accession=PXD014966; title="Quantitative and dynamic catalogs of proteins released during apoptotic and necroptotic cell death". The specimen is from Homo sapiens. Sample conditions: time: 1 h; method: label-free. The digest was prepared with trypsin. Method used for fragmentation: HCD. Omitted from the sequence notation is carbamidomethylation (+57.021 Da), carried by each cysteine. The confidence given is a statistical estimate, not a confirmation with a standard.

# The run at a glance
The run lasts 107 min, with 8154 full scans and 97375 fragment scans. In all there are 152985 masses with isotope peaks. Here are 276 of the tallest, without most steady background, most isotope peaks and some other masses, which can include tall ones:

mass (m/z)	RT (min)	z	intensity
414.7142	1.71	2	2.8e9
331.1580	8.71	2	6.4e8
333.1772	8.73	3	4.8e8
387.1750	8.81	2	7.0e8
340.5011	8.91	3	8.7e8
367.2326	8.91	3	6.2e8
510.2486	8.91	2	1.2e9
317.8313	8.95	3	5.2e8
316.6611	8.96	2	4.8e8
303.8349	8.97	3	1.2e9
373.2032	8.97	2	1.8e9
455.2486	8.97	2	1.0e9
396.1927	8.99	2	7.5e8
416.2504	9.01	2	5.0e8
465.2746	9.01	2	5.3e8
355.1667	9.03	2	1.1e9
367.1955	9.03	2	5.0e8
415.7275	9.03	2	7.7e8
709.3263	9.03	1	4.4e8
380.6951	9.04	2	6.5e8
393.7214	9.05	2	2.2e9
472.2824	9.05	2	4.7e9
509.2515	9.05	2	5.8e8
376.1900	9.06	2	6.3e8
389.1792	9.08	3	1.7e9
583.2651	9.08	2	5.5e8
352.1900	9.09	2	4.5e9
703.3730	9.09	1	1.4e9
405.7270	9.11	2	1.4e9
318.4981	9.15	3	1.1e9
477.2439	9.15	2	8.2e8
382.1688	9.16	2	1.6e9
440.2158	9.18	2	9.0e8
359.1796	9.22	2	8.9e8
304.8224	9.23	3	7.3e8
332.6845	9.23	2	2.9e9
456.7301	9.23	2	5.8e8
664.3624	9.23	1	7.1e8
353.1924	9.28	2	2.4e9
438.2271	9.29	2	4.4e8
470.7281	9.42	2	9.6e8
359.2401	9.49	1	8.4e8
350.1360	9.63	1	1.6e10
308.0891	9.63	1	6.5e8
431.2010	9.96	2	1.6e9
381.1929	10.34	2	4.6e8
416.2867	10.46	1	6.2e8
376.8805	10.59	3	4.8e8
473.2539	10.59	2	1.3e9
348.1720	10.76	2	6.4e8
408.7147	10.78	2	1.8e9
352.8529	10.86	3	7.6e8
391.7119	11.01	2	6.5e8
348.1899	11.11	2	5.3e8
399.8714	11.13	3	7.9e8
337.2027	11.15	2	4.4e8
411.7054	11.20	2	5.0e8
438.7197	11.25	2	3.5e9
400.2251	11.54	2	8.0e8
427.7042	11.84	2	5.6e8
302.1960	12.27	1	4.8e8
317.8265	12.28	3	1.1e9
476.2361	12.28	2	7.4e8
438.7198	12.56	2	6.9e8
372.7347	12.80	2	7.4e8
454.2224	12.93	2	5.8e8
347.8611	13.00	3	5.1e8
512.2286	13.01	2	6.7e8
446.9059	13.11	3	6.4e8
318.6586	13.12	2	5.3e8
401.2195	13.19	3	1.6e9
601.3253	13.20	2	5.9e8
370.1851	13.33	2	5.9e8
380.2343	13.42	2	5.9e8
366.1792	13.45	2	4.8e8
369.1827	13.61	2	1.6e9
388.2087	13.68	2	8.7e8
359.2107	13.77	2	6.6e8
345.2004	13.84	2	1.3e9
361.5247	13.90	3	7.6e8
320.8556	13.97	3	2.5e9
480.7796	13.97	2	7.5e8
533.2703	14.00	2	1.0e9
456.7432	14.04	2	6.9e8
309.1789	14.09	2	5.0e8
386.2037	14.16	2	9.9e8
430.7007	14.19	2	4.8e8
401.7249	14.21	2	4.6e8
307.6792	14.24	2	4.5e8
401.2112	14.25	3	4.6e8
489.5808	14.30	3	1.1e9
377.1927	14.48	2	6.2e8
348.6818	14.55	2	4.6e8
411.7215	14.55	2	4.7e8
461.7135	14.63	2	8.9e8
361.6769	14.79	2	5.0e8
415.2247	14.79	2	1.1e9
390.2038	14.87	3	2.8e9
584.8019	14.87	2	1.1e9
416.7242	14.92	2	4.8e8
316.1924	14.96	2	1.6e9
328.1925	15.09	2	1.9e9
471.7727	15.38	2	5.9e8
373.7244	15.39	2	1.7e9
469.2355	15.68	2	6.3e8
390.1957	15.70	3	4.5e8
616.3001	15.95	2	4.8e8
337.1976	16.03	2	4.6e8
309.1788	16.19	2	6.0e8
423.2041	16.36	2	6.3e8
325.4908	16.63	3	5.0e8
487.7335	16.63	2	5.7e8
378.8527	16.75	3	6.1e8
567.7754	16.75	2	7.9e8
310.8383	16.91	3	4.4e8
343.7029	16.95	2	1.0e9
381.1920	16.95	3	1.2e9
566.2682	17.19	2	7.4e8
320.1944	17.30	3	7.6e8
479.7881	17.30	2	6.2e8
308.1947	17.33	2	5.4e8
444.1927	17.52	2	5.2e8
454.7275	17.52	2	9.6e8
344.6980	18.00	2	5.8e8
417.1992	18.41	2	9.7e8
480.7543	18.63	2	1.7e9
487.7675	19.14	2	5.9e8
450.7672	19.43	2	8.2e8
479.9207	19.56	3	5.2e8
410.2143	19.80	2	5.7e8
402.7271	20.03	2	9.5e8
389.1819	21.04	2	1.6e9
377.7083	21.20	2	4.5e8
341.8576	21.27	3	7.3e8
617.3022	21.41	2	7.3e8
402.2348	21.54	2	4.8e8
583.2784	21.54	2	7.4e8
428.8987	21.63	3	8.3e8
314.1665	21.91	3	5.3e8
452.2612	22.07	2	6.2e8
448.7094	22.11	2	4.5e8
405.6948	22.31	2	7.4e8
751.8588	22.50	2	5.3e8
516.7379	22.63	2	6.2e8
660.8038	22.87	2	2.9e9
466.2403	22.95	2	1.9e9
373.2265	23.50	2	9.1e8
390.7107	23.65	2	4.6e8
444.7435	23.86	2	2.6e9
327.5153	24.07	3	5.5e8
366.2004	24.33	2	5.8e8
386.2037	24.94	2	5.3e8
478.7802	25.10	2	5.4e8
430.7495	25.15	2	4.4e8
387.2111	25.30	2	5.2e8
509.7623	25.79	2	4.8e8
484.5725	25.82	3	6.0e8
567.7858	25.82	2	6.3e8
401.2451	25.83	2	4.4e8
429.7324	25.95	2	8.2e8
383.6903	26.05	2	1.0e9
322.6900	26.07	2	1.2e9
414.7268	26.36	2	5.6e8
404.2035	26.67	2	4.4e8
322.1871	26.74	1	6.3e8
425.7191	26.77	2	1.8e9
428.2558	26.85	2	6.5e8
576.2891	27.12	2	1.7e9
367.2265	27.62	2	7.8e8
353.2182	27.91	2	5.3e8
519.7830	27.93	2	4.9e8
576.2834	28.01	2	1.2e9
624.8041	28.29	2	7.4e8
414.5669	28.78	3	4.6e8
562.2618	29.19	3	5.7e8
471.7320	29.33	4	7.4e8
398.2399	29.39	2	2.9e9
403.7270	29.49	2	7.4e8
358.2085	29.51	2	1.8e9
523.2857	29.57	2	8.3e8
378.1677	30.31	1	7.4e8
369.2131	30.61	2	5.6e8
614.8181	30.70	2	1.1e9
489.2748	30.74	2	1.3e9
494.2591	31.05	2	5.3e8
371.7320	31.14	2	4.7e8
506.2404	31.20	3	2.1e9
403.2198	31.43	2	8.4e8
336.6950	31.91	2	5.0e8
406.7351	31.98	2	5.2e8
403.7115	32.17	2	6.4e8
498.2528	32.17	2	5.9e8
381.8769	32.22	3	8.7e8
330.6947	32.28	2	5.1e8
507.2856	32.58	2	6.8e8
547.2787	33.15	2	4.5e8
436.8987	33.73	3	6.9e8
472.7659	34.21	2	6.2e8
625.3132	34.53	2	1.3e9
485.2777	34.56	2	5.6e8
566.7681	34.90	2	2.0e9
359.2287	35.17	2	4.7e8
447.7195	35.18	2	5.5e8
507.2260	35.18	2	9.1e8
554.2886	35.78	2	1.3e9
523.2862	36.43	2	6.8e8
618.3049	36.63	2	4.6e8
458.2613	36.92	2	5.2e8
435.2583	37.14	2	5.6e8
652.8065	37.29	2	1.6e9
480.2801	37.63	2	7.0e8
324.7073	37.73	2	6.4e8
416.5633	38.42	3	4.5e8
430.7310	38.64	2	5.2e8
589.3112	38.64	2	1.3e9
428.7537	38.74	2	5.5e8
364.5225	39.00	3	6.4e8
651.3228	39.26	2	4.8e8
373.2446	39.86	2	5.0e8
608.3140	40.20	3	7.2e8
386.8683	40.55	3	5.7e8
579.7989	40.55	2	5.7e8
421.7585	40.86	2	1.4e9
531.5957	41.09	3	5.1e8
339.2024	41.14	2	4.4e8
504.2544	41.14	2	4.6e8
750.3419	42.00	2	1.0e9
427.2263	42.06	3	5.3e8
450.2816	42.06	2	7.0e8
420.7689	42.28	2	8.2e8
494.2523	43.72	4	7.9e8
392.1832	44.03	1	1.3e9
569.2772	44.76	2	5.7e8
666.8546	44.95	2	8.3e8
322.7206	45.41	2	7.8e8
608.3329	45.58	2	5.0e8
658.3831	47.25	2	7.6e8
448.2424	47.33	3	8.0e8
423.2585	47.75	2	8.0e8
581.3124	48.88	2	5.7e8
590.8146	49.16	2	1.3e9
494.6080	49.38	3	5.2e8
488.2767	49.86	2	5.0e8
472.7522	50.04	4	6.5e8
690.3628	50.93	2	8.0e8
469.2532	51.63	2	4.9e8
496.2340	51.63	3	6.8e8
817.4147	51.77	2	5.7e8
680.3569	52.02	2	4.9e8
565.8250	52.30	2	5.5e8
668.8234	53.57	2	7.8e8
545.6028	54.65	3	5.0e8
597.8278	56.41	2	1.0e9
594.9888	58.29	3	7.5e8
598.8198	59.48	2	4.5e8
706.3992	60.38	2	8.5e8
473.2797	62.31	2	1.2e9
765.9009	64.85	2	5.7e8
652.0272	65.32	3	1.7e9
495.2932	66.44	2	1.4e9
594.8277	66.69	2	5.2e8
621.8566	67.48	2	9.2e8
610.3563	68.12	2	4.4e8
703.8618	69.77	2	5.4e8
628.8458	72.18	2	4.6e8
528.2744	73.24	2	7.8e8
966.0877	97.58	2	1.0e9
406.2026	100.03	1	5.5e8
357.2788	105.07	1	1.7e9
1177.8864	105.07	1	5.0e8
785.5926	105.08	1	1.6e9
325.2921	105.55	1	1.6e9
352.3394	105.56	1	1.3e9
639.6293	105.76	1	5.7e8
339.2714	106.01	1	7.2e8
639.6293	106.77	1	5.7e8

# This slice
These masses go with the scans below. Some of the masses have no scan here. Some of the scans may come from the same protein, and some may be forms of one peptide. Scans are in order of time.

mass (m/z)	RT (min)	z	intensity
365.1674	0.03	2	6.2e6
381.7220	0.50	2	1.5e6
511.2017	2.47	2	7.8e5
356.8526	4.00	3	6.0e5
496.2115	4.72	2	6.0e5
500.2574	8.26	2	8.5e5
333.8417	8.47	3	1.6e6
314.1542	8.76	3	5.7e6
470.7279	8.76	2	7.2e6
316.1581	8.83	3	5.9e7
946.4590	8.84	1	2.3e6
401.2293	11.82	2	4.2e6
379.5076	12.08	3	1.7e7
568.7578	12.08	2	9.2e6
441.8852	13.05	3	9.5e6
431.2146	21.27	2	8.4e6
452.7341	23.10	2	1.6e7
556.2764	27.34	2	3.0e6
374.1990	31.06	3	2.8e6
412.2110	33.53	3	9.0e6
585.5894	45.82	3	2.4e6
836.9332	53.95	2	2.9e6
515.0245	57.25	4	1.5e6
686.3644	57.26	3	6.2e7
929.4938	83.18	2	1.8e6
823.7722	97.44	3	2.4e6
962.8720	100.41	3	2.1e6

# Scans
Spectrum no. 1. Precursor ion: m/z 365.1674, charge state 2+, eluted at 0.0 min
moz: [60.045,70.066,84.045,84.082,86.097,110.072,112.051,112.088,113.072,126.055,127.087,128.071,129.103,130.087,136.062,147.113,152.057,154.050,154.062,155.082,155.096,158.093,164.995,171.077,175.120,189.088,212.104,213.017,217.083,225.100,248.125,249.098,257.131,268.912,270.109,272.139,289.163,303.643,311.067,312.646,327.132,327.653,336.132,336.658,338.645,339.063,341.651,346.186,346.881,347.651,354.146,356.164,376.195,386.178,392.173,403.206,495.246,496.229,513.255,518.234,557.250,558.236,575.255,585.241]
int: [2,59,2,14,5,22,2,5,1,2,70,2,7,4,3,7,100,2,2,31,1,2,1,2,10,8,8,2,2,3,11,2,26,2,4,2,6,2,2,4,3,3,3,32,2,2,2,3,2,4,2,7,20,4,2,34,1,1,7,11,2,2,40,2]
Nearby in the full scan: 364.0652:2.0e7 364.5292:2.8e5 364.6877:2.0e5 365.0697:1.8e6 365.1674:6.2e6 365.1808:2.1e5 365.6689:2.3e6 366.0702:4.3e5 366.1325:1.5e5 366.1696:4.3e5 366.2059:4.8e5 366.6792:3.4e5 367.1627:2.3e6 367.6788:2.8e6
Identified fragments: 175.120 [y1]; 289.163 [y2]; 346.186 [y3]; 403.206 [y4]; 518.234 [y5]; 575.255 [y6]; 336.658 [y7^2]; 155.082 [b2]; 212.104 [b3]; 327.132 [b4]; 158.093 [y1-NH3]; 272.139 [y2-NH3]; 386.178 [y4-NH3]; 557.250 [y6-H2O]; 327.653 [y7-H2O^2]; 127.087 [a2]; 356.164 [prec-H2O^2]; 270.109 [int PGD]; 70.066 [imm(P)]; 112.088 [imm(R-NH3)]
Likeliest peptide: GPGDGGNR
Probability correct: 99%
Protein: Eukaryotic translation initiation factor 4B (EIF4B, P23588)

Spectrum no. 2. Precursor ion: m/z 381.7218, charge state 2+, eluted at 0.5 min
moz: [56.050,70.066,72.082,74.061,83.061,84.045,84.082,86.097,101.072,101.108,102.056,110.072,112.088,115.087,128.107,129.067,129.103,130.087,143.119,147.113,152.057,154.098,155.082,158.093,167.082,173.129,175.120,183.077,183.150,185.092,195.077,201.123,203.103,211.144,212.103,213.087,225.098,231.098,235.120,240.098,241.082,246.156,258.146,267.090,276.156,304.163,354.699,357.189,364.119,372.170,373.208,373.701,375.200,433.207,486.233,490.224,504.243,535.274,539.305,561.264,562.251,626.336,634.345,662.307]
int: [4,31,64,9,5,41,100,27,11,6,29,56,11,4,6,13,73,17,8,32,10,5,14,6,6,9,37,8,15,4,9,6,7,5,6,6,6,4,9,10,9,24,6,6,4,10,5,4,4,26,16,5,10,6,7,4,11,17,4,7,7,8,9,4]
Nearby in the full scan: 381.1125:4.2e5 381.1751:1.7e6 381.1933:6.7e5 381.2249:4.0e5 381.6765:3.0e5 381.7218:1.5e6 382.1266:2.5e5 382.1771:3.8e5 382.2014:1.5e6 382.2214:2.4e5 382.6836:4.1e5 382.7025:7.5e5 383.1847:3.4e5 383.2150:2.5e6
Identified fragments: 147.113 [y1]; 276.156 [y2]; 535.274 [y5]; 634.345 [y6]; 129.103 [y1-H2O]; 130.087 [y1-NH3]; 258.146 [y2-H2O]; 211.144 [b2-NH3]; 101.108 [a1]; 373.208 [prec-NH3^2]; 72.082 [imm(V)]; 74.061 [imm(T)]; 84.045 [imm(E-H2O)]; 84.082 [imm(K-NH3)]; 102.056 [imm(E)]
Likeliest peptide: KVGTTEK
Probability correct: 90%
Protein: Beta-catenin-like protein 1 (CTNNBL1, Q8WYA6)

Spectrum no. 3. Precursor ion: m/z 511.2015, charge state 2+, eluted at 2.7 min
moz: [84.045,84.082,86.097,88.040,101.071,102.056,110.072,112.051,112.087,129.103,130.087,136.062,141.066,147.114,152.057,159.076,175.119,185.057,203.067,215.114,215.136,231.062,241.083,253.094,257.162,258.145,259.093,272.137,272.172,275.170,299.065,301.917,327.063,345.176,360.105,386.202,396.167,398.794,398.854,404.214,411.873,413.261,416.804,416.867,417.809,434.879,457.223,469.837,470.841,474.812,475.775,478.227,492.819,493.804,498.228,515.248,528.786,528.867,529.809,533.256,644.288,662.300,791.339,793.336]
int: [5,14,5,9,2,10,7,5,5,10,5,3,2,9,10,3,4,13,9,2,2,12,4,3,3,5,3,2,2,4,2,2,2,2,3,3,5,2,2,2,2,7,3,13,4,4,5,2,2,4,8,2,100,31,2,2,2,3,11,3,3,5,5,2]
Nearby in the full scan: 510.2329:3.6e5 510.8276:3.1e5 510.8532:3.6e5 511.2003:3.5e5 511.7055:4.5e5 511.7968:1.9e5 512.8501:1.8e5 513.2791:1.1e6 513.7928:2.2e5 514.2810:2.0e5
Identified fragments: 147.114 [y1]; 275.170 [y2]; 404.214 [y3]; 533.256 [y4]; 662.300 [y5]; 791.339 [y6]; 231.062 [b2]; 360.105 [b3]; 129.103 [y1-H2O]; 130.087 [y1-NH3]; 257.162 [y2-H2O]; 258.145 [y2-NH3]; 386.202 [y3-H2O]; 515.248 [y4-H2O]; 644.288 [y5-H2O]; 88.040 [a1]; 203.067 [a2]; 84.045 [imm(E-H2O)]; 84.082 [imm(K-NH3)]; 101.071 [imm(Q)]; 102.056 [imm(E)]
Likeliest peptide: DDEEEEQK
Probability correct: 99%
Protein: Beta-catenin-like protein 1 (CTNNBL1, Q8WYA6)

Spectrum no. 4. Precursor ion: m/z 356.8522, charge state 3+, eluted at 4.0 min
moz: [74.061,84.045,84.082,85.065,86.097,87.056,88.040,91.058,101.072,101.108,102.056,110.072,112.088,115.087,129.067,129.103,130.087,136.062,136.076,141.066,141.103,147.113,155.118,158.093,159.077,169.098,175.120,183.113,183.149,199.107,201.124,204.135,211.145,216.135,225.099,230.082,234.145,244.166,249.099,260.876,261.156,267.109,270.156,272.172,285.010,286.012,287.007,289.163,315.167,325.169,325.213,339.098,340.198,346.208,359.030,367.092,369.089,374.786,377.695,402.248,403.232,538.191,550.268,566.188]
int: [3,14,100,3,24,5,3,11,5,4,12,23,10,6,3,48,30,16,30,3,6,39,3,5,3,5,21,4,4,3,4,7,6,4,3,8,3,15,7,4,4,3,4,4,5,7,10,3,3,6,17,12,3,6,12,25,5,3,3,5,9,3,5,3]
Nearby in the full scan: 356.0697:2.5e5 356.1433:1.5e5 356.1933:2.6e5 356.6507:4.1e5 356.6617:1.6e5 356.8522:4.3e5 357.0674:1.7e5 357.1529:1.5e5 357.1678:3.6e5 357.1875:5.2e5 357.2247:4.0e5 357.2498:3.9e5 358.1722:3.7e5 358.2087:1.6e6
Identified fragments: 147.113 [y1]; 74.061 [y1^2]; 261.156 [y2]; 377.695 [y6^2]; 315.167 [b3]; 129.103 [y1-H2O]; 130.087 [y1-NH3]; 183.113 [b2-NH3]; 101.108 [a1]; 84.045 [imm(E-H2O)]; 84.082 [imm(K-NH3)]; 86.097 [imm(L/I)]; 87.056 [imm(N)]; 88.040 [imm(D)]; 102.056 [imm(E)]; 110.072 [imm(H)]
Likeliest peptide: KADLENHNK
Probability correct: 80%
Protein: E3 ubiquitin-protein ligase HERC2 (HERC2, O95714), if the peptide is right

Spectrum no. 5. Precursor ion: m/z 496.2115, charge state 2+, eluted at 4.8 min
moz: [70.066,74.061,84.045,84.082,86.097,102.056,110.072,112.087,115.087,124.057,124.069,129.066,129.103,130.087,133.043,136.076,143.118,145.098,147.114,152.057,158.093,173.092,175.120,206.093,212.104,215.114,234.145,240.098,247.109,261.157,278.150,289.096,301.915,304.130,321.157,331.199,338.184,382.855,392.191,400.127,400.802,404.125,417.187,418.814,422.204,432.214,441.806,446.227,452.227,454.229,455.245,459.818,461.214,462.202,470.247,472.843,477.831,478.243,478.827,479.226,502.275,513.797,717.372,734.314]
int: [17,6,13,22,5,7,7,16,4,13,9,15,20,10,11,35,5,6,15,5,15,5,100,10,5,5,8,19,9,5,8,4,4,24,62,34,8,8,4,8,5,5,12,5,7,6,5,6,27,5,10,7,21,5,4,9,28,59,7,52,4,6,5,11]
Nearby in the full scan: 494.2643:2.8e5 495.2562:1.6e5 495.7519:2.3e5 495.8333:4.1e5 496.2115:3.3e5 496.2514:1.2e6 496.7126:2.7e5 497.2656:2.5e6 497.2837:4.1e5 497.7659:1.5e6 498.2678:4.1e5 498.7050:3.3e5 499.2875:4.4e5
Identified fragments: 147.114 [y1]; 234.145 [y2]; 331.199 [y3]; 446.227 [y4]; 734.314 [y6]; 129.103 [y1-H2O]; 130.087 [y1-NH3]; 240.098 [b2-H2O]; 400.127 [b3-H2O]; 102.056 [a1]; 70.066 [imm(P)]; 84.045 [imm(E-H2O)]; 84.082 [imm(K-NH3)]; 133.043 [imm(C(cam))]
Likeliest peptide: EQCQDPSK
Probability correct: 99%
Protein: Nicastrin (NCSTN, Q92542)

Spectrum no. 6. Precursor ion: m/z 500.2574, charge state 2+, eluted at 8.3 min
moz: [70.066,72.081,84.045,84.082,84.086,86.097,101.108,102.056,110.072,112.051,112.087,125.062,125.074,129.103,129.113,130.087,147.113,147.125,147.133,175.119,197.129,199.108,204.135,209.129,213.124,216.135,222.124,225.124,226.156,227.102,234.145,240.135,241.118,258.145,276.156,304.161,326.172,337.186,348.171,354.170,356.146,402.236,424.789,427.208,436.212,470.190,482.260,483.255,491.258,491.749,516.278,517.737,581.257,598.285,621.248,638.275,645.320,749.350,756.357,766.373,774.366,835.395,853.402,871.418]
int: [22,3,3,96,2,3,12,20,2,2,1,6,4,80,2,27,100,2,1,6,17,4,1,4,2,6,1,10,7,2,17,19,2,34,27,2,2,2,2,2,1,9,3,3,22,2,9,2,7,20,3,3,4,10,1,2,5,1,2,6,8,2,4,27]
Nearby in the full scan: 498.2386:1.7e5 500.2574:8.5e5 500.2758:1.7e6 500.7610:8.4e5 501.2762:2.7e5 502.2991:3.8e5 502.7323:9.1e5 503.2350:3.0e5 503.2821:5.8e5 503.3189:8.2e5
Identified fragments: 147.113 [y1]; 234.145 [y2]; 402.236 [y4]; 516.278 [y5]; 645.320 [y6]; 774.366 [y7]; 871.418 [y8]; 436.212 [y8^2]; 226.156 [b2]; 598.285 [b5]; 348.171 [b6^2]; 766.373 [b7]; 853.402 [b8]; 427.208 [b8^2]; 129.103 [y1-H2O]; 130.087 [y1-NH3]; 216.135 [y2-H2O]; 756.357 [y7-H2O]; 209.129 [b2-NH3]; 337.186 [b3-H2O]; 581.257 [b5-NH3]; 749.350 [b7-NH3]; 835.395 [b8-H2O]; 101.108 [a1]; 491.258 [prec-H2O^2]; 491.749 [prec-NH3^2]; 199.108 [int PE-CO]; 227.102 [int PE]; 356.146 [int PEE]; 470.190 [int PEEN]; 638.275 [int PEENPA]; 70.066 [imm(P)]; 84.045 [imm(E-H2O)]; 84.082 [imm(K-NH3)]; 102.056 [imm(E)]
Likeliest peptide: KPEENPASK
Probability correct: 99%
Protein: Eukaryotic translation initiation factor 4B (EIF4B, P23588)

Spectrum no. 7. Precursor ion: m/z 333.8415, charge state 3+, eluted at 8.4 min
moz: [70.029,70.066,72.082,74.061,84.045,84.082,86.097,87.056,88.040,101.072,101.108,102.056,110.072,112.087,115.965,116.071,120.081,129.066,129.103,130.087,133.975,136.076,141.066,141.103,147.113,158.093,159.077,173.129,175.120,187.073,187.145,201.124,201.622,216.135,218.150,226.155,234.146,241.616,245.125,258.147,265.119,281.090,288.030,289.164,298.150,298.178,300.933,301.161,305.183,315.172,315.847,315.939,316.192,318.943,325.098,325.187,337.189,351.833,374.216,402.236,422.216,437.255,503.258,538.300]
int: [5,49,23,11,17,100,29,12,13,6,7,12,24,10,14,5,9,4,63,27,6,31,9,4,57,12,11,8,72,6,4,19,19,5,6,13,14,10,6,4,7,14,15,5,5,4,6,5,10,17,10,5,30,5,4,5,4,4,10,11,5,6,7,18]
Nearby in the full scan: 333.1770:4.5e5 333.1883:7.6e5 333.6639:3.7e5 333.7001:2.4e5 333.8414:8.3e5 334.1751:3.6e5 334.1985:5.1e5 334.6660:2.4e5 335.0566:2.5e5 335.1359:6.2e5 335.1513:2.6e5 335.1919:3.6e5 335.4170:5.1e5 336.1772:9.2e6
Same neutral mass as scan 6, at another charge and at about the same time. Recurring here: that scan's b2, y1, y2 and y4.
Identified fragments: 147.113 [y1]; 74.061 [y1^2]; 234.146 [y2]; 305.183 [y3]; 402.236 [y4]; 201.622 [y4^2]; 226.155 [b2]; 129.103 [y1-H2O]; 130.087 [y1-NH3]; 216.135 [y2-H2O]; 337.189 [b3-H2O]; 101.108 [a1]; 70.066 [imm(P)]; 84.045 [imm(E-H2O)]; 84.082 [imm(K-NH3)]; 87.056 [imm(N)]; 102.056 [imm(E)]
Likeliest peptide: KPEENPASK
Probability correct: 99%
Protein: Eukaryotic translation initiation factor 4B (EIF4B, P23588)

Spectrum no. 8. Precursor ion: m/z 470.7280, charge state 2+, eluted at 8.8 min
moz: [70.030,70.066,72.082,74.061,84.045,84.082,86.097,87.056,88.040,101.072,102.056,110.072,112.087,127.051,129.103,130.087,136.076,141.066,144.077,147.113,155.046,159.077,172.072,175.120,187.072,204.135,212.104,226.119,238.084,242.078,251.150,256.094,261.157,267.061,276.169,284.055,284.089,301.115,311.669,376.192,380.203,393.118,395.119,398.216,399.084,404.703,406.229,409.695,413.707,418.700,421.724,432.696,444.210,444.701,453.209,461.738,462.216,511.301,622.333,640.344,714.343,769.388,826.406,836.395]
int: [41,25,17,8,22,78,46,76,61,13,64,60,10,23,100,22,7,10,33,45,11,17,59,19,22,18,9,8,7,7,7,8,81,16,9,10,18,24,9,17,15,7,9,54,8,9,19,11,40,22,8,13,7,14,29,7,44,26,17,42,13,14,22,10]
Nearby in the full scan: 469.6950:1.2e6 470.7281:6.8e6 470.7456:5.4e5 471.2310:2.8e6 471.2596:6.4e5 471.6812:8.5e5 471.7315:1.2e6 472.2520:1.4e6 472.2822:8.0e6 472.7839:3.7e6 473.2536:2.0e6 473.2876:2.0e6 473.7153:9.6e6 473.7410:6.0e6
Identified fragments: 147.113 [y1]; 204.135 [y2]; 261.157 [y3]; 398.216 [y4]; 511.301 [y5]; 640.344 [y6]; 769.388 [y7]; 826.406 [y8]; 413.707 [y8^2]; 172.072 [b2]; 301.115 [b3]; 129.103 [y1-H2O]; 130.087 [y1-NH3]; 380.203 [y4-H2O]; 622.333 [y6-H2O]; 311.669 [y6-H2O^2]; 376.192 [y7-H2O^2]; 404.703 [y8-H2O^2]; 155.046 [b2-NH3]; 284.089 [b3-NH3]; 87.056 [a1]; 144.077 [a2]; 462.216 [prec-NH3^2]; 159.077 [int GE-CO]; 187.072 [int GE]; 251.150 [int LH]; 84.045 [imm(E-H2O)]; 84.082 [imm(K-NH3)]; 86.097 [imm(L/I)]; 102.056 [imm(E)]; 110.072 [imm(H)]
Likeliest peptide: NGEELHGGK
Probability correct: 99%
Protein: Vacuolar protein sorting-associated protein 35 (VPS35, Q96QK1)

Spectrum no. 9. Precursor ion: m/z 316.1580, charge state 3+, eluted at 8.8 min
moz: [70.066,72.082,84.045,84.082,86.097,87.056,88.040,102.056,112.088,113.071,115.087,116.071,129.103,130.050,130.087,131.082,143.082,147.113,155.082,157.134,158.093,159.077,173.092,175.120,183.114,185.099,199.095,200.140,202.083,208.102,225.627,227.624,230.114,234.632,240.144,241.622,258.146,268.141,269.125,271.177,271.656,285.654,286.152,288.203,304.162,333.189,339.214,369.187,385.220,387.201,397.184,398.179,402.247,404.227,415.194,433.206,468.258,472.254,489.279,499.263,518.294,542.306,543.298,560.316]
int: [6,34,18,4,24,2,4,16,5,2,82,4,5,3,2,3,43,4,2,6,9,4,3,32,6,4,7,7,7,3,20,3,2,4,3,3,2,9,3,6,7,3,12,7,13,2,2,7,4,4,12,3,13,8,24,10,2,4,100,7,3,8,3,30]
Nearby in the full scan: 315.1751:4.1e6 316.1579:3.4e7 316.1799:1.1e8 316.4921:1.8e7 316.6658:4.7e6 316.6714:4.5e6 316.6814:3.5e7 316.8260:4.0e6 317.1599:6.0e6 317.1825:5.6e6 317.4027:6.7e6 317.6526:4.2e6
Identified fragments: 175.120 [y1]; 304.162 [y2]; 433.206 [y3]; 286.152 [b2]; 415.194 [b3]; 208.102 [b3^2]; 158.093 [y1-NH3]; 268.141 [b2-H2O]; 269.125 [b2-NH3]; 397.184 [b3-H2O]; 199.095 [b3-H2O^2]; 102.056 [a1]; 387.201 [a3]; 385.220 [int REV]; 72.082 [imm(V)]; 84.045 [imm(E-H2O)]; 112.088 [imm(R-NH3)]
Likeliest peptide: EREVEER
Probability correct: 90%
Protein: Eukaryotic translation initiation factor 4B (EIF4B, P23588)

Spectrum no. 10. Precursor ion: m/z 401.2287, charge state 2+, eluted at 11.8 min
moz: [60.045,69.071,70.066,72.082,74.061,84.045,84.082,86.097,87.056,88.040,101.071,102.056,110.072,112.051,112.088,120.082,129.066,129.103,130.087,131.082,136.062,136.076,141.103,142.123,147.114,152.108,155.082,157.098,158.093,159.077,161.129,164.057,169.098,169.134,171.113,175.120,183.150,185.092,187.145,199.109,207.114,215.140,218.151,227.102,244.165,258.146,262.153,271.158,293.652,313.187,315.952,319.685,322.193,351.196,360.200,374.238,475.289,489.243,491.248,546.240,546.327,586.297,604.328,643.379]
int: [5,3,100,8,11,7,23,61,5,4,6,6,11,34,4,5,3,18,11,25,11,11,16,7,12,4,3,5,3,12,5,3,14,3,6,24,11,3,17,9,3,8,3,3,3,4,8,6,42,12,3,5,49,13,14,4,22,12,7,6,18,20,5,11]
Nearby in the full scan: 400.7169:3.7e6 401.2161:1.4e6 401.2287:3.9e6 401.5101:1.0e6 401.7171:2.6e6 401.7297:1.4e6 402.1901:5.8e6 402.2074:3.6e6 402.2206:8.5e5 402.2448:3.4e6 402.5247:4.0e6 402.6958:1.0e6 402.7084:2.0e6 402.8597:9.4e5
Identified fragments: 147.114 [y1]; 475.289 [y4]; 546.327 [y5]; 643.379 [y6]; 322.193 [y6^2]; 159.077 [b2]; 129.103 [y1-H2O]; 130.087 [y1-NH3]; 313.187 [y6-H2O^2]; 60.045 [a1]; 131.082 [a2]; 70.066 [imm(P)]; 84.045 [imm(E-H2O)]; 84.082 [imm(K-NH3)]; 102.056 [imm(E)]
Likeliest peptide: SAPAAEKK
Probability correct: 95%
Protein: GATA zinc finger domain-containing protein 1 (GATAD1, Q8WUU5)

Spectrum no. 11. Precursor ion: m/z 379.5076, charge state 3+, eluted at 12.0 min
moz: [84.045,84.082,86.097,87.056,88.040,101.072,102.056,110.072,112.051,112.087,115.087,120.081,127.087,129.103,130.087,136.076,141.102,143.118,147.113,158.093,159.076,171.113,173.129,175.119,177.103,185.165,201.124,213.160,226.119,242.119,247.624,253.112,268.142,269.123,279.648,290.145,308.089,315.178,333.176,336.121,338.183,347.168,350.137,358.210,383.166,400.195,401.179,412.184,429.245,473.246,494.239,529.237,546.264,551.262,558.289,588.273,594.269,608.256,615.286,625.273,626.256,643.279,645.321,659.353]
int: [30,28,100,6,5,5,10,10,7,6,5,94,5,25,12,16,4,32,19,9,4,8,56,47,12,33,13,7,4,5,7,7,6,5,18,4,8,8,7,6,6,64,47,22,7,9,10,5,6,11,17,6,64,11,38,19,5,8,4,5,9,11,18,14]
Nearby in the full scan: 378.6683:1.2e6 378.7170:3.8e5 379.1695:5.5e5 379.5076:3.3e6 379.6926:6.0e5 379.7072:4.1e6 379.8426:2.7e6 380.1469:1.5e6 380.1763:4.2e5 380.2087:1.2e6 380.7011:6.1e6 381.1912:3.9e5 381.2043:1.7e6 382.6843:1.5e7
Identified fragments: 175.119 [y1]; 290.145 [y2]; 347.168 [y3]; 494.239 [y4]; 247.624 [y4^2]; 551.262 [y5]; 401.179 [b3]; 529.237 [b4]; 643.279 [b6]; 158.093 [y1-NH3]; 268.142 [b2-H2O]; 269.123 [b2-NH3]; 383.166 [b3-H2O]; 625.273 [b6-H2O]; 626.256 [b6-NH3]; 102.056 [a1]; 615.286 [a6]; 400.195 [int RDQ]; 84.045 [imm(E-H2O)]; 88.040 [imm(D)]; 101.072 [imm(Q)]; 112.087 [imm(R-NH3)]; 120.081 [imm(F)]
Likeliest peptide: ERDQGGFGDR
Probability correct: 99%
Protein: Far upstream element-binding protein 2 (KHSRP, Q92945)

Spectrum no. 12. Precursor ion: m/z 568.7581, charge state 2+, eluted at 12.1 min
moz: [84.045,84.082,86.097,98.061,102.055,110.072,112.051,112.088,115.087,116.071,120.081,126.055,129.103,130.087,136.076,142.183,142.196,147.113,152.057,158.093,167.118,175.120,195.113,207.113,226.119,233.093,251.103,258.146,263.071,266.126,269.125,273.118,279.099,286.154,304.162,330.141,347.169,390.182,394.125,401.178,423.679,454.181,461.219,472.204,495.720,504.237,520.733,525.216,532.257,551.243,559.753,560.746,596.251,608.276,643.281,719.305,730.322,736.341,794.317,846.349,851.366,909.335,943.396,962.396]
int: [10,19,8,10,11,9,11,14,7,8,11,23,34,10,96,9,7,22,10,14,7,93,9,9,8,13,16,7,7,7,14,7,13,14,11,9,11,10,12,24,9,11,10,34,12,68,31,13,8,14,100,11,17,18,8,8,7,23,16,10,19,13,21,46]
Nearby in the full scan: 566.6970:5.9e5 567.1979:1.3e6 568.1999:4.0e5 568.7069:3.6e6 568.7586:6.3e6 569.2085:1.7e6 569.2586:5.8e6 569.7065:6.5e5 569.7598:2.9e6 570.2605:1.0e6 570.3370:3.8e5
Same neutral mass as scan 11, in a different charge state and at about the same time. Shared peaks include scan 11's b3, b6, y1 and y3.
Identified fragments: 175.120 [y1]; 347.169 [y3]; 608.276 [y6]; 736.341 [y7]; 851.366 [y8]; 504.237 [y9^2]; 286.154 [b2]; 401.178 [b3]; 643.281 [b6]; 962.396 [b9]; 158.093 [y1-NH3]; 273.118 [y2-NH3]; 330.141 [y3-NH3]; 719.305 [y7-NH3]; 495.720 [y9-NH3^2]; 269.125 [b2-NH3]; 102.055 [a1]; 559.753 [prec-H2O^2]; 390.182 [int QGGF]; 84.045 [imm(E-H2O)]; 112.088 [imm(R-NH3)]; 120.081 [imm(F)]
Likeliest peptide: ERDQGGFGDR
Probability correct: 99%
Protein: Far upstream element-binding protein 2 (KHSRP, Q92945)

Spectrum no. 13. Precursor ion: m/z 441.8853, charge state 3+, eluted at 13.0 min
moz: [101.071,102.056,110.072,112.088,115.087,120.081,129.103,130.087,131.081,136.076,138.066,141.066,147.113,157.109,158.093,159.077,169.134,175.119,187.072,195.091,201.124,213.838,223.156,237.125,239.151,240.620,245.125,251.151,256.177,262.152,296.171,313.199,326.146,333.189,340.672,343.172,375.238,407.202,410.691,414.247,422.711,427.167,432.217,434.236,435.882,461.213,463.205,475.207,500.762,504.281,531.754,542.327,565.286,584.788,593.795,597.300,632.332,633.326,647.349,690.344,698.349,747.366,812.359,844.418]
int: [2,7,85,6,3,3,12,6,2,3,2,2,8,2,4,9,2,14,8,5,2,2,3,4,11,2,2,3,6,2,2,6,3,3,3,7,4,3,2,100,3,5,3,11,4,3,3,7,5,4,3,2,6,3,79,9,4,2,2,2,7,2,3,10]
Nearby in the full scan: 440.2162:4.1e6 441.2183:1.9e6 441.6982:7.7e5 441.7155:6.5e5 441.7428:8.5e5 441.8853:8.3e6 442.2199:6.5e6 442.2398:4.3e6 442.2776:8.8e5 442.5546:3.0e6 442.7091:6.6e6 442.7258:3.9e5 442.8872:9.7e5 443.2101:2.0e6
Identified fragments: 175.119 [y1]; 262.152 [y2]; 375.238 [y3]; 504.281 [y4]; 633.326 [y5]; 690.344 [y6]; 747.366 [y7]; 844.418 [y8]; 422.711 [y8^2]; 500.762 [y9^2]; 565.286 [y10^2]; 593.795 [y11^2]; 195.091 [b2]; 240.620 [b4^2]; 410.691 [b8^2]; 475.207 [b9^2]; 531.754 [b10^2]; 157.109 [y1-H2O]; 158.093 [y1-NH3]; 245.125 [y2-NH3]; 584.788 [y11-H2O^2]; 463.205 [b4-NH3]; 435.882 [prec-H2O^3]; 201.124 [int LS]; 343.172 [int GER]; 102.056 [imm(E)]; 110.072 [imm(H)]; 112.088 [imm(R-NH3)]
Likeliest peptide: HGERPGGEELSR
Probability correct: 99%
Protein: rRNA methyltransferase 1, mitochondrial (MRM1, Q6IN84)
Looks chimeric with: DATYTSAR, charge 2, m/z 442.71; its peaks: 187.072 [b2]; 333.189 [y3]; 434.236 [y4]; 597.300 [y5]; 698.349 [y6]

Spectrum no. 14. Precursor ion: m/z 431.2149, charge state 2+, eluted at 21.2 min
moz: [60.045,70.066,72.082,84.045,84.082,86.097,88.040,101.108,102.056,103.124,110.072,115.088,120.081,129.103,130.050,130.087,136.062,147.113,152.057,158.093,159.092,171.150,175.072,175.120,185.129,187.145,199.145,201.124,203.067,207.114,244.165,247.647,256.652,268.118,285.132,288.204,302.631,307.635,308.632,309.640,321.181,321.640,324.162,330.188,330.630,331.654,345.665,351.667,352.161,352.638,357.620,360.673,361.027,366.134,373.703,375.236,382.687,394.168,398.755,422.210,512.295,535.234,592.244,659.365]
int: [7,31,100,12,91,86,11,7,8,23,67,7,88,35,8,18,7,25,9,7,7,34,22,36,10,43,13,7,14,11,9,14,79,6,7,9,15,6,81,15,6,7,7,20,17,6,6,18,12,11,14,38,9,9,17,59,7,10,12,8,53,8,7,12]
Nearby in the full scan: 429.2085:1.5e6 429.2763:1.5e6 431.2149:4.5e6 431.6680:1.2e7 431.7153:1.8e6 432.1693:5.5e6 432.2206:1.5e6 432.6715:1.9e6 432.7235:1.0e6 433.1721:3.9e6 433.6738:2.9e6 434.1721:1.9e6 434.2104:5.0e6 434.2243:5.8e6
Identified fragments: 175.120 [y1]; 288.204 [y2]; 375.236 [y3]; 512.295 [y4]; 256.652 [y4^2]; 659.365 [y5]; 330.188 [y5^2]; 373.703 [y6^2]; 203.067 [b2]; 158.093 [y1-NH3]; 247.647 [y4-H2O^2]; 321.181 [y5-H2O^2]; 88.040 [a1]; 175.072 [a2]; 422.210 [prec-H2O^2]; 201.124 [int SL]; 60.045 [imm(S)]; 86.097 [imm(L/I)]; 110.072 [imm(H)]; 120.081 [imm(F)]
Likeliest peptide: DSFHSLR
Probability correct: 99%
Protein: Protein max (MAX, P61244)

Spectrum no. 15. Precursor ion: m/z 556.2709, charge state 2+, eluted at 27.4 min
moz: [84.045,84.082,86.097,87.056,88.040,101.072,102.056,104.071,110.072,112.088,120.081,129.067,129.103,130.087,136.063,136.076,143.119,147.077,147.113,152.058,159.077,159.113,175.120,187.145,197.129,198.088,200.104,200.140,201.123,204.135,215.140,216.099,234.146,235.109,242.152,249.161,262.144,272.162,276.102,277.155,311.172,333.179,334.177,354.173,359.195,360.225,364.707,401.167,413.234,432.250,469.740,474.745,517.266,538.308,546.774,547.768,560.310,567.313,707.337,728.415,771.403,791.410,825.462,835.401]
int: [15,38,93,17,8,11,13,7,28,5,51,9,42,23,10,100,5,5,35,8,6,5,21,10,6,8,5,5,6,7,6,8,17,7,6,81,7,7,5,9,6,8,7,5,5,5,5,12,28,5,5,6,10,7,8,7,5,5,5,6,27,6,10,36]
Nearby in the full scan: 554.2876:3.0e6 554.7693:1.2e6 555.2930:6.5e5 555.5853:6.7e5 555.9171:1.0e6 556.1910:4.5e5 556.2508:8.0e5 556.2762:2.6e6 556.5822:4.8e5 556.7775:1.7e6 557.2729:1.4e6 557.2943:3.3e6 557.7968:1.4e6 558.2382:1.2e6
Identified fragments: 147.113 [y1]; 262.144 [y2]; 333.179 [y3]; 432.250 [y4]; 560.310 [y5]; 707.337 [y6]; 354.173 [y6^2]; 835.401 [y8]; 474.745 [y9^2]; 277.155 [b2]; 334.177 [b3]; 129.103 [y1-H2O]; 130.087 [y1-NH3]; 771.403 [y8-CH4SO]; 249.161 [a2]; 547.768 [prec-NH3^2]; 129.067 [int GA]; 242.152 [int LGA]; 276.102 [int M(ox)Q]; 84.045 [imm(Q-NH3)]; 84.082 [imm(K-NH3)]; 86.097 [imm(L/I)]; 88.040 [imm(D)]; 101.072 [imm(Q)]; 136.076 [imm(Y)]
Likeliest peptide: YLGAM(ox)QVADK
Probability correct: 90%
Protein: Beta-catenin-like protein 1 (CTNNBL1, Q8WYA6)

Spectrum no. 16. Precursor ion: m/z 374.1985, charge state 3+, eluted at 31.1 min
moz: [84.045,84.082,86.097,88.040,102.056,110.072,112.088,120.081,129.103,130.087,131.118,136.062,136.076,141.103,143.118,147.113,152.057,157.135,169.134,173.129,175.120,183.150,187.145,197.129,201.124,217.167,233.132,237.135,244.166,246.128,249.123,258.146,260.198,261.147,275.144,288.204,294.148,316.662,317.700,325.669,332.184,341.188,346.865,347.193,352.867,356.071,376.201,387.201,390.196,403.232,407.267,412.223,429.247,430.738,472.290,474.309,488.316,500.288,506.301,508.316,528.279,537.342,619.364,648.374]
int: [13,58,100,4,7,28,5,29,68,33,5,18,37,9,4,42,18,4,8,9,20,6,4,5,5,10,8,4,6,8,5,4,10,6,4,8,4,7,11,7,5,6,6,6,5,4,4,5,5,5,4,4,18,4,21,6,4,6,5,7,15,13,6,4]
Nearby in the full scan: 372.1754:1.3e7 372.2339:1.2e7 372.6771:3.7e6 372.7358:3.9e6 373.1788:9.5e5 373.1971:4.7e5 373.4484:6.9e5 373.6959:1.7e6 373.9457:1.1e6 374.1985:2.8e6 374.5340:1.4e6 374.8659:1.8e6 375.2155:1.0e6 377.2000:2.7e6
Identified fragments: 147.113 [y1]; 260.198 [y2]; 407.267 [y3]; 508.316 [y4]; 430.738 [y7^2]; 129.103 [y1-H2O]; 130.087 [y1-NH3]; 197.129 [b2-CH4SO]; 412.223 [b4-CH4SO]; 233.132 [a2]; 352.867 [prec-CH4SO^3]; 84.082 [imm(K-NH3)]; 86.097 [imm(L/I)]; 110.072 [imm(H)]; 120.081 [imm(F)]
Likeliest peptide: M(ox)LTNHTFIK
Probability correct: 98%
Protein: Dual specificity mitogen-activated protein kinase kinase 2 (MAP2K2, P36507)

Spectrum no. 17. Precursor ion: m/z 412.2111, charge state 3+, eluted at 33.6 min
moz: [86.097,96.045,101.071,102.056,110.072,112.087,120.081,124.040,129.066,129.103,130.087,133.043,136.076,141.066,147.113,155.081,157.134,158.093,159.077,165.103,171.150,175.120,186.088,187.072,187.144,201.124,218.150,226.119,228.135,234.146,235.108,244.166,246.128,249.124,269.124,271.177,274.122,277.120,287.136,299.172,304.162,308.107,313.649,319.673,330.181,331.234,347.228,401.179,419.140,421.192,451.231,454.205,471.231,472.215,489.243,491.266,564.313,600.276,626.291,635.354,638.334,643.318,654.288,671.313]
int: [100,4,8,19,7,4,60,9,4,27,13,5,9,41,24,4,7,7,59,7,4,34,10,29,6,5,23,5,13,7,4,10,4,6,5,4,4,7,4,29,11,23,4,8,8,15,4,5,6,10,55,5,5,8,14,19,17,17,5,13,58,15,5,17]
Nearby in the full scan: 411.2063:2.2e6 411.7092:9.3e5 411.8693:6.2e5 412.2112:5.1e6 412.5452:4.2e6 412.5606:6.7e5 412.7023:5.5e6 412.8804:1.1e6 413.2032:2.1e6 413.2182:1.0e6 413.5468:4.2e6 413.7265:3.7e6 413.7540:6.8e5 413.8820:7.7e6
Identified fragments: 175.120 [y1]; 304.162 [y2]; 451.231 [y3]; 226.119 [y3^2]; 564.313 [y4]; 635.354 [y5]; 401.179 [b3]; 472.215 [b4]; 600.276 [b5]; 671.313 [b6]; 158.093 [y1-NH3]; 287.136 [y2-NH3]; 269.124 [b2-NH3]; 454.205 [b4-H2O]; 654.288 [b6-NH3]; 102.056 [a1]; 643.318 [a6]; 471.231 [int RDAQ]; 86.097 [imm(L/I)]; 101.071 [imm(Q)]; 112.087 [imm(R-NH3)]; 120.081 [imm(F)]
Likeliest peptide: ERDAQAIFER
Probability correct: 99%
Protein: E3 ubiquitin-protein ligase RNF113A (RNF113A, O15541)

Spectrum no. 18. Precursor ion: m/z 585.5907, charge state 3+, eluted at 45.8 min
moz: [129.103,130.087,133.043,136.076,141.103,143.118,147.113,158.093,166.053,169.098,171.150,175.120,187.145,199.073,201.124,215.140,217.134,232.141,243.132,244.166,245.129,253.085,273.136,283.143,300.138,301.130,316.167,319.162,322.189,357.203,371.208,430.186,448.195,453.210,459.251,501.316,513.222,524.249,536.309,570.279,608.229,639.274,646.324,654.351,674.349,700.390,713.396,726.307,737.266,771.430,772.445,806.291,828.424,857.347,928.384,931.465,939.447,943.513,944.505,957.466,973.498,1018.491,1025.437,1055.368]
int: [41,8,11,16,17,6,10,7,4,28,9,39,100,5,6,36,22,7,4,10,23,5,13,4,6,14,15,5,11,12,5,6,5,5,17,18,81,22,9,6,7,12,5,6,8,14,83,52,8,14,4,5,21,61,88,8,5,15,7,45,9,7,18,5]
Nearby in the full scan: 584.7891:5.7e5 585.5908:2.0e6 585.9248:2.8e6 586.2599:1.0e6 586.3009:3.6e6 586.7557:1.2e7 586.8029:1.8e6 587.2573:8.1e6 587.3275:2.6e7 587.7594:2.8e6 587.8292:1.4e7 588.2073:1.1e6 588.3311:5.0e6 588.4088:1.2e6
Identified fragments: 175.120 [y1]; 322.189 [y2]; 459.251 [y3]; 700.390 [y5]; 771.430 [y6]; 931.465 [y7]; 1018.491 [y8]; 301.130 [b2]; 448.195 [b3]; 608.229 [b4]; 737.266 [b5]; 1055.368 [b8]; 158.093 [y1-NH3]; 570.279 [y4-NH3]; 430.186 [b3-H2O]; 806.291 [b6-H2O]; 273.136 [a2]; 133.043 [imm(C(cam))]; 136.076 [imm(Y)]
Likeliest peptide: HYFCESCALQHFR
Probability correct: 99%
Protein: E3 ubiquitin-protein ligase RNF113A (RNF113A, O15541)
Looks chimeric with: TLEDPDLNVR, charge 2, m/z 586.30; its peaks: 215.140 [b2]; 501.316 [y4]; 713.396 [y6]; 828.424 [y7]; 957.466 [y8]

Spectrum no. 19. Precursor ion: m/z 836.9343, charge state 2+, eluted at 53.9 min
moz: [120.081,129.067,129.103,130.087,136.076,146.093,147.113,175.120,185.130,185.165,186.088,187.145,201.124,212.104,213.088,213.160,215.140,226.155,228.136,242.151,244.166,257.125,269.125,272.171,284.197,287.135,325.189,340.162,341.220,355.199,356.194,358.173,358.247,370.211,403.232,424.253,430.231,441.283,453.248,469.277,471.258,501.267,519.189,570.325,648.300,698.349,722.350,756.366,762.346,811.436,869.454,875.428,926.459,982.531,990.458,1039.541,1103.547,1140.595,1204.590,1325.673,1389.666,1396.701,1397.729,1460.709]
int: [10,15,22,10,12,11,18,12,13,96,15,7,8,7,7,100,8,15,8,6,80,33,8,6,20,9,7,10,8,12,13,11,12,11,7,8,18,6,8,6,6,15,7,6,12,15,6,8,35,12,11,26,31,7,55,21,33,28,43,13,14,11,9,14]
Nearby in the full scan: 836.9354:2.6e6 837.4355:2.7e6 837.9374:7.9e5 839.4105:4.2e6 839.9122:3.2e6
Identified fragments: 147.113 [y1]; 244.166 [y2]; 430.231 [y4]; 501.267 [y5]; 648.300 [y6]; 762.346 [y7]; 875.428 [y8]; 990.458 [y9]; 1103.547 [y10]; 1204.590 [y11]; 1389.666 [y13]; 1460.709 [y14]; 213.160 [b2]; 284.197 [b3]; 341.220 [b4]; 469.277 [b5]; 570.325 [b6]; 129.103 [y1-H2O]; 130.087 [y1-NH3]; 226.155 [y2-H2O]; 355.199 [y3-H2O]; 698.349 [y7-CH4SO]; 811.436 [y8-CH4SO]; 926.459 [y9-CH4SO]; 1039.541 [y10-CH4SO]; 1140.595 [y11-CH4SO]; 1325.673 [y13-CH4SO]; 1396.701 [y14-CH4SO]; 722.350 [y14-NH3^2]; 185.165 [a2]; 441.283 [a5]; 129.067 [int AG]; 185.130 [int LA]; 186.088 [int GQ]; 187.145 [int TL-CO]; 215.140 [int TL]; 228.136 [int IN]; 242.151 [int LAG]; 257.125 [int AGQ]; 269.125 [int GQT-H2O]; 287.135 [int GQT]; 358.173 [int AGQT]; 370.211 [int LAGQ]
Likeliest peptide: VLAGQTLDINM(ox)AGEPK
Probability correct: 99%
Protein: RNA-binding protein Raly (RALY, Q9UKM9)

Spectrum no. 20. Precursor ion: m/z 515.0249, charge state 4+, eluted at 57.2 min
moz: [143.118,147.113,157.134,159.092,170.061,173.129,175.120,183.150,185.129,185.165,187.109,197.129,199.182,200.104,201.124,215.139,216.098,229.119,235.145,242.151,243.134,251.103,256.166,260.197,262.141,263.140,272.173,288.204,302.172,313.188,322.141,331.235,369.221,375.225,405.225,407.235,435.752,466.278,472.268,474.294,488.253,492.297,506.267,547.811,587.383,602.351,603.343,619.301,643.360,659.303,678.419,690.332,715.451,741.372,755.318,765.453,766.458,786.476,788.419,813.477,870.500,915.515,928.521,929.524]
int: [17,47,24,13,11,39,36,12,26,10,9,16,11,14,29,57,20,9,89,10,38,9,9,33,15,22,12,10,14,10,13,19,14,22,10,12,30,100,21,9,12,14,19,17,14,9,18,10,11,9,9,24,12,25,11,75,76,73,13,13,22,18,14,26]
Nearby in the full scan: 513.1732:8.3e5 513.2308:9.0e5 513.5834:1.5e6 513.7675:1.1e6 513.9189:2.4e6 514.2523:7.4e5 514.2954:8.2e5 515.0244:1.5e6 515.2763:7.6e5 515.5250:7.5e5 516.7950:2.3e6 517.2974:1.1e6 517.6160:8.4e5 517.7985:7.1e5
Identified fragments: 175.120 [y1]; 272.173 [y2]; 369.221 [y3]; 466.278 [y4]; 603.343 [y5]; 302.172 [y5^2]; 813.477 [y7]; 407.235 [y7^2]; 870.500 [y8]; 435.752 [y8^2]; 492.297 [y9^2]; 643.360 [y12^2]; 185.129 [b2]; 659.303 [b7]; 547.811 [y10-NH3^2]; 157.134 [a2]; 405.225 [int GPIH]
Likeliest peptide: LASQGDSISSQLGPIHPPPR
Probability correct: 99%
Protein: Far upstream element-binding protein 2 (KHSRP, Q92945)
Looks chimeric with: VYSYALALK, charge 2, m/z 514.30; its peaks: 147.113 [y1]; 260.197 [y2]; 263.140 [b2]; 331.235 [y3]; 678.419 [y6]; 765.453 [y7]; 928.521 [y8]

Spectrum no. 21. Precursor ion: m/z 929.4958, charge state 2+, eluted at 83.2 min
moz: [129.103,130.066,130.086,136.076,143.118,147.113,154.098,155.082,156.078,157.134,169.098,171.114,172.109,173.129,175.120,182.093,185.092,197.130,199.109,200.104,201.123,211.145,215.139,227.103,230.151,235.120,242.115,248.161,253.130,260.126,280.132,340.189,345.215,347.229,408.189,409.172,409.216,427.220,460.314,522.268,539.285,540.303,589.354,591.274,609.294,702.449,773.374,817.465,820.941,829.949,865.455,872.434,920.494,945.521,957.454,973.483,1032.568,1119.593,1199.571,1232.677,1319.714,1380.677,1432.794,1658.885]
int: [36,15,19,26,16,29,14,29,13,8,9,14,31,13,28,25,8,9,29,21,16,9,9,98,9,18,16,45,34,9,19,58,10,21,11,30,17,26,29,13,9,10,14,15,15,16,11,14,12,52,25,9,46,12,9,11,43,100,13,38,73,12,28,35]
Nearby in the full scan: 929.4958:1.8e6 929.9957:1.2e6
Identified fragments: 147.113 [y1]; 248.161 [y2]; 347.229 [y3]; 460.314 [y4]; 589.354 [y5]; 702.449 [y6]; 817.465 [y7]; 945.521 [y8]; 1032.568 [y9]; 1119.593 [y10]; 1232.677 [y11]; 1319.714 [y12]; 1432.794 [y13]; 1658.885 [y15]; 829.949 [y15^2]; 200.104 [b2]; 539.285 [b5]; 129.103 [y1-H2O]; 130.086 [y1-NH3]; 230.151 [y2-H2O]; 820.941 [y15-H2O^2]; 182.093 [b2-H2O]; 280.132 [b3-NH3]; 408.189 [b4-H2O]; 409.172 [b4-NH3]; 609.294 [b6-NH3]; 1380.677 [b13-H2O]; 172.109 [a2]; 920.494 [prec-H2O^2]; 169.098 [int AP]; 173.129 [int LS-CO]; 199.109 [int PE-CO]; 201.123 [int LS]; 227.103 [int PE]; 340.189 [int PEL]; 427.220 [int PELS]; 540.303 [int PELSL]
Likeliest peptide: QAPELSLSSQDLELVTK
Probability correct: 99%
Protein: DNA fragmentation factor subunit alpha (DFFA, O00273)

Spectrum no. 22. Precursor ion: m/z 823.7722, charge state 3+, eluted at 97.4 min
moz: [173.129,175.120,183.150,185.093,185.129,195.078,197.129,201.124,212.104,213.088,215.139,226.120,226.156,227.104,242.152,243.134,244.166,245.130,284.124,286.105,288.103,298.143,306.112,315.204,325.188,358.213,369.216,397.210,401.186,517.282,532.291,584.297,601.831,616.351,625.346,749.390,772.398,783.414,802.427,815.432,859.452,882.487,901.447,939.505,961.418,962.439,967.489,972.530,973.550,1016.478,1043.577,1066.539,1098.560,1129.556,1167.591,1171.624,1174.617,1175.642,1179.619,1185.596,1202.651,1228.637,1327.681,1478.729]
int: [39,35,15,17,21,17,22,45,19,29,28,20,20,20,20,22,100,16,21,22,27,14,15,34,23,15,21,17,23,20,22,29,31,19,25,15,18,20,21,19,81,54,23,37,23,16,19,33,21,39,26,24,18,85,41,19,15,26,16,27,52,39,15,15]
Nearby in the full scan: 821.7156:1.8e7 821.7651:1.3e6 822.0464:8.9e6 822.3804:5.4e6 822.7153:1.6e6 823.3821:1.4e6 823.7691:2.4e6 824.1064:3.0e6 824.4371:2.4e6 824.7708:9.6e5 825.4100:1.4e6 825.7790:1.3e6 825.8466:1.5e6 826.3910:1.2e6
Identified fragments: -
Likeliest peptide: unassigned

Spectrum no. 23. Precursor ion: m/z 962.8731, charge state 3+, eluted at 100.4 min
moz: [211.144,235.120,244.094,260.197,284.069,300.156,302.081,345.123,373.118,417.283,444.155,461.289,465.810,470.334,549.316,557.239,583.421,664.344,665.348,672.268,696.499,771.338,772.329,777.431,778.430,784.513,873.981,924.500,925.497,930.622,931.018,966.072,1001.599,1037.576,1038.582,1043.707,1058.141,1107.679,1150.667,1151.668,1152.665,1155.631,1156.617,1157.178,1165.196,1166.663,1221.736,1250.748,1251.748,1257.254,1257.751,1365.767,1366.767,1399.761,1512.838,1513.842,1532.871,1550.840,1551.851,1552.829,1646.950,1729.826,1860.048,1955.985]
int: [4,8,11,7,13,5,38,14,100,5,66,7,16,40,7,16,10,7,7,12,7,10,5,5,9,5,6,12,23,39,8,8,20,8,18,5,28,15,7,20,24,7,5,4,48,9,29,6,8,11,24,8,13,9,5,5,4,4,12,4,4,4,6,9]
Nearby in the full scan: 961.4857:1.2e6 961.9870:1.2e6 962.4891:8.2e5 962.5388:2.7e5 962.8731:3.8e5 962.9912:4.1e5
Identified fragments: 260.197 [y2]; 470.334 [y4]; 583.421 [y5]; 696.499 [y6]; 417.283 [y7^2]; 930.622 [y8]; 465.810 [y8^2]; 1043.707 [y9]; 1157.178 [y20^2]
Likeliest peptide: CSAAALDVLANVYRD(-h2o)ELLPHILPLLK
Probability correct: 30%
Not ruled out: CSAAALDVLANVYRDE(-h2o)LLPHILPLLK (5%)
Protein: Transportin-1 (TNPO1, Q92973), if the peptide is right

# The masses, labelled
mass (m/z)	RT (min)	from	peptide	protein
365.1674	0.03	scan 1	GPGDGGNR	EIF4B
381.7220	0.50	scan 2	KVGTTEK	CTNNBL1
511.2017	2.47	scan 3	DDEEEEQK	CTNNBL1
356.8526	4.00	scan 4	KADLENHNK (uncertain)	HERC2, if the peptide is right
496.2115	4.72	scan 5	EQCQDPSK	NCSTN
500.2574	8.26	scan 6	KPEENPASK	EIF4B
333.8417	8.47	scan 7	KPEENPASK	EIF4B
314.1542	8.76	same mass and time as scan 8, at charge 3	NGEELHGGK	VPS35
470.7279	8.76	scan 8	NGEELHGGK	VPS35
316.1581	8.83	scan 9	EREVEER	EIF4B
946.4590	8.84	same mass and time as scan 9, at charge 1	EREVEER	EIF4B
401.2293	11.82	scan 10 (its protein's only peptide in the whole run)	SAPAAEKK	GATAD1 (rests on one peptide)
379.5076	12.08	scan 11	ERDQGGFGDR	KHSRP
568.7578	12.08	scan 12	ERDQGGFGDR	KHSRP
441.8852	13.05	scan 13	HGERPGGEELSR	MRM1
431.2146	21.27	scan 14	DSFHSLR	MAX
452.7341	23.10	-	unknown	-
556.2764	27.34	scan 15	YLGAM(ox)QVADK	CTNNBL1
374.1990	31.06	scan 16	M(ox)LTNHTFIK	MAP2K2
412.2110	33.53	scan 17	ERDAQAIFER	RNF113A
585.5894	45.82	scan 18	HYFCESCALQHFR	RNF113A
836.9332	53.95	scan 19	VLAGQTLDINM(ox)AGEPK	RALY
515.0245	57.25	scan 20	LASQGDSISSQLGPIHPPPR	KHSRP
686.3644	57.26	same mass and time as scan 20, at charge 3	LASQGDSISSQLGPIHPPPR	KHSRP
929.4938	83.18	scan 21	QAPELSLSSQDLELVTK	DFFA
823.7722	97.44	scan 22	unknown	-
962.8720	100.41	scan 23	CSAAALDVLANVYRD(-h2o)ELLPHILPLLK (only a guess)	TNPO1, if the peptide is right

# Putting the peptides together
- Scans 1, 6, 7 and 9: 3 peptides of Eukaryotic translation initiation factor 4B (EIF4B, P23588). These scans cover residues 373-379, 546-553 and 578-586 of its 611 residues.
- Scans 2, 3 and 15: 3 peptides of Beta-catenin-like protein 1 (CTNNBL1, Q8WYA6). These scans cover residues 20-27, 395-401 and 448-457 of its 563 residues.
- Scans 11, 12 and 20: 2 peptides of Far upstream element-binding protein 2 (KHSRP, Q92945). These scans cover residues 123-142 and 305-314 of its 711 residues.
- Scans 17 and 18: 2 peptides of E3 ubiquitin-protein ligase RNF113A (RNF113A, O15541). These scans cover residues 127-136 and 279-291 of its 343 residues.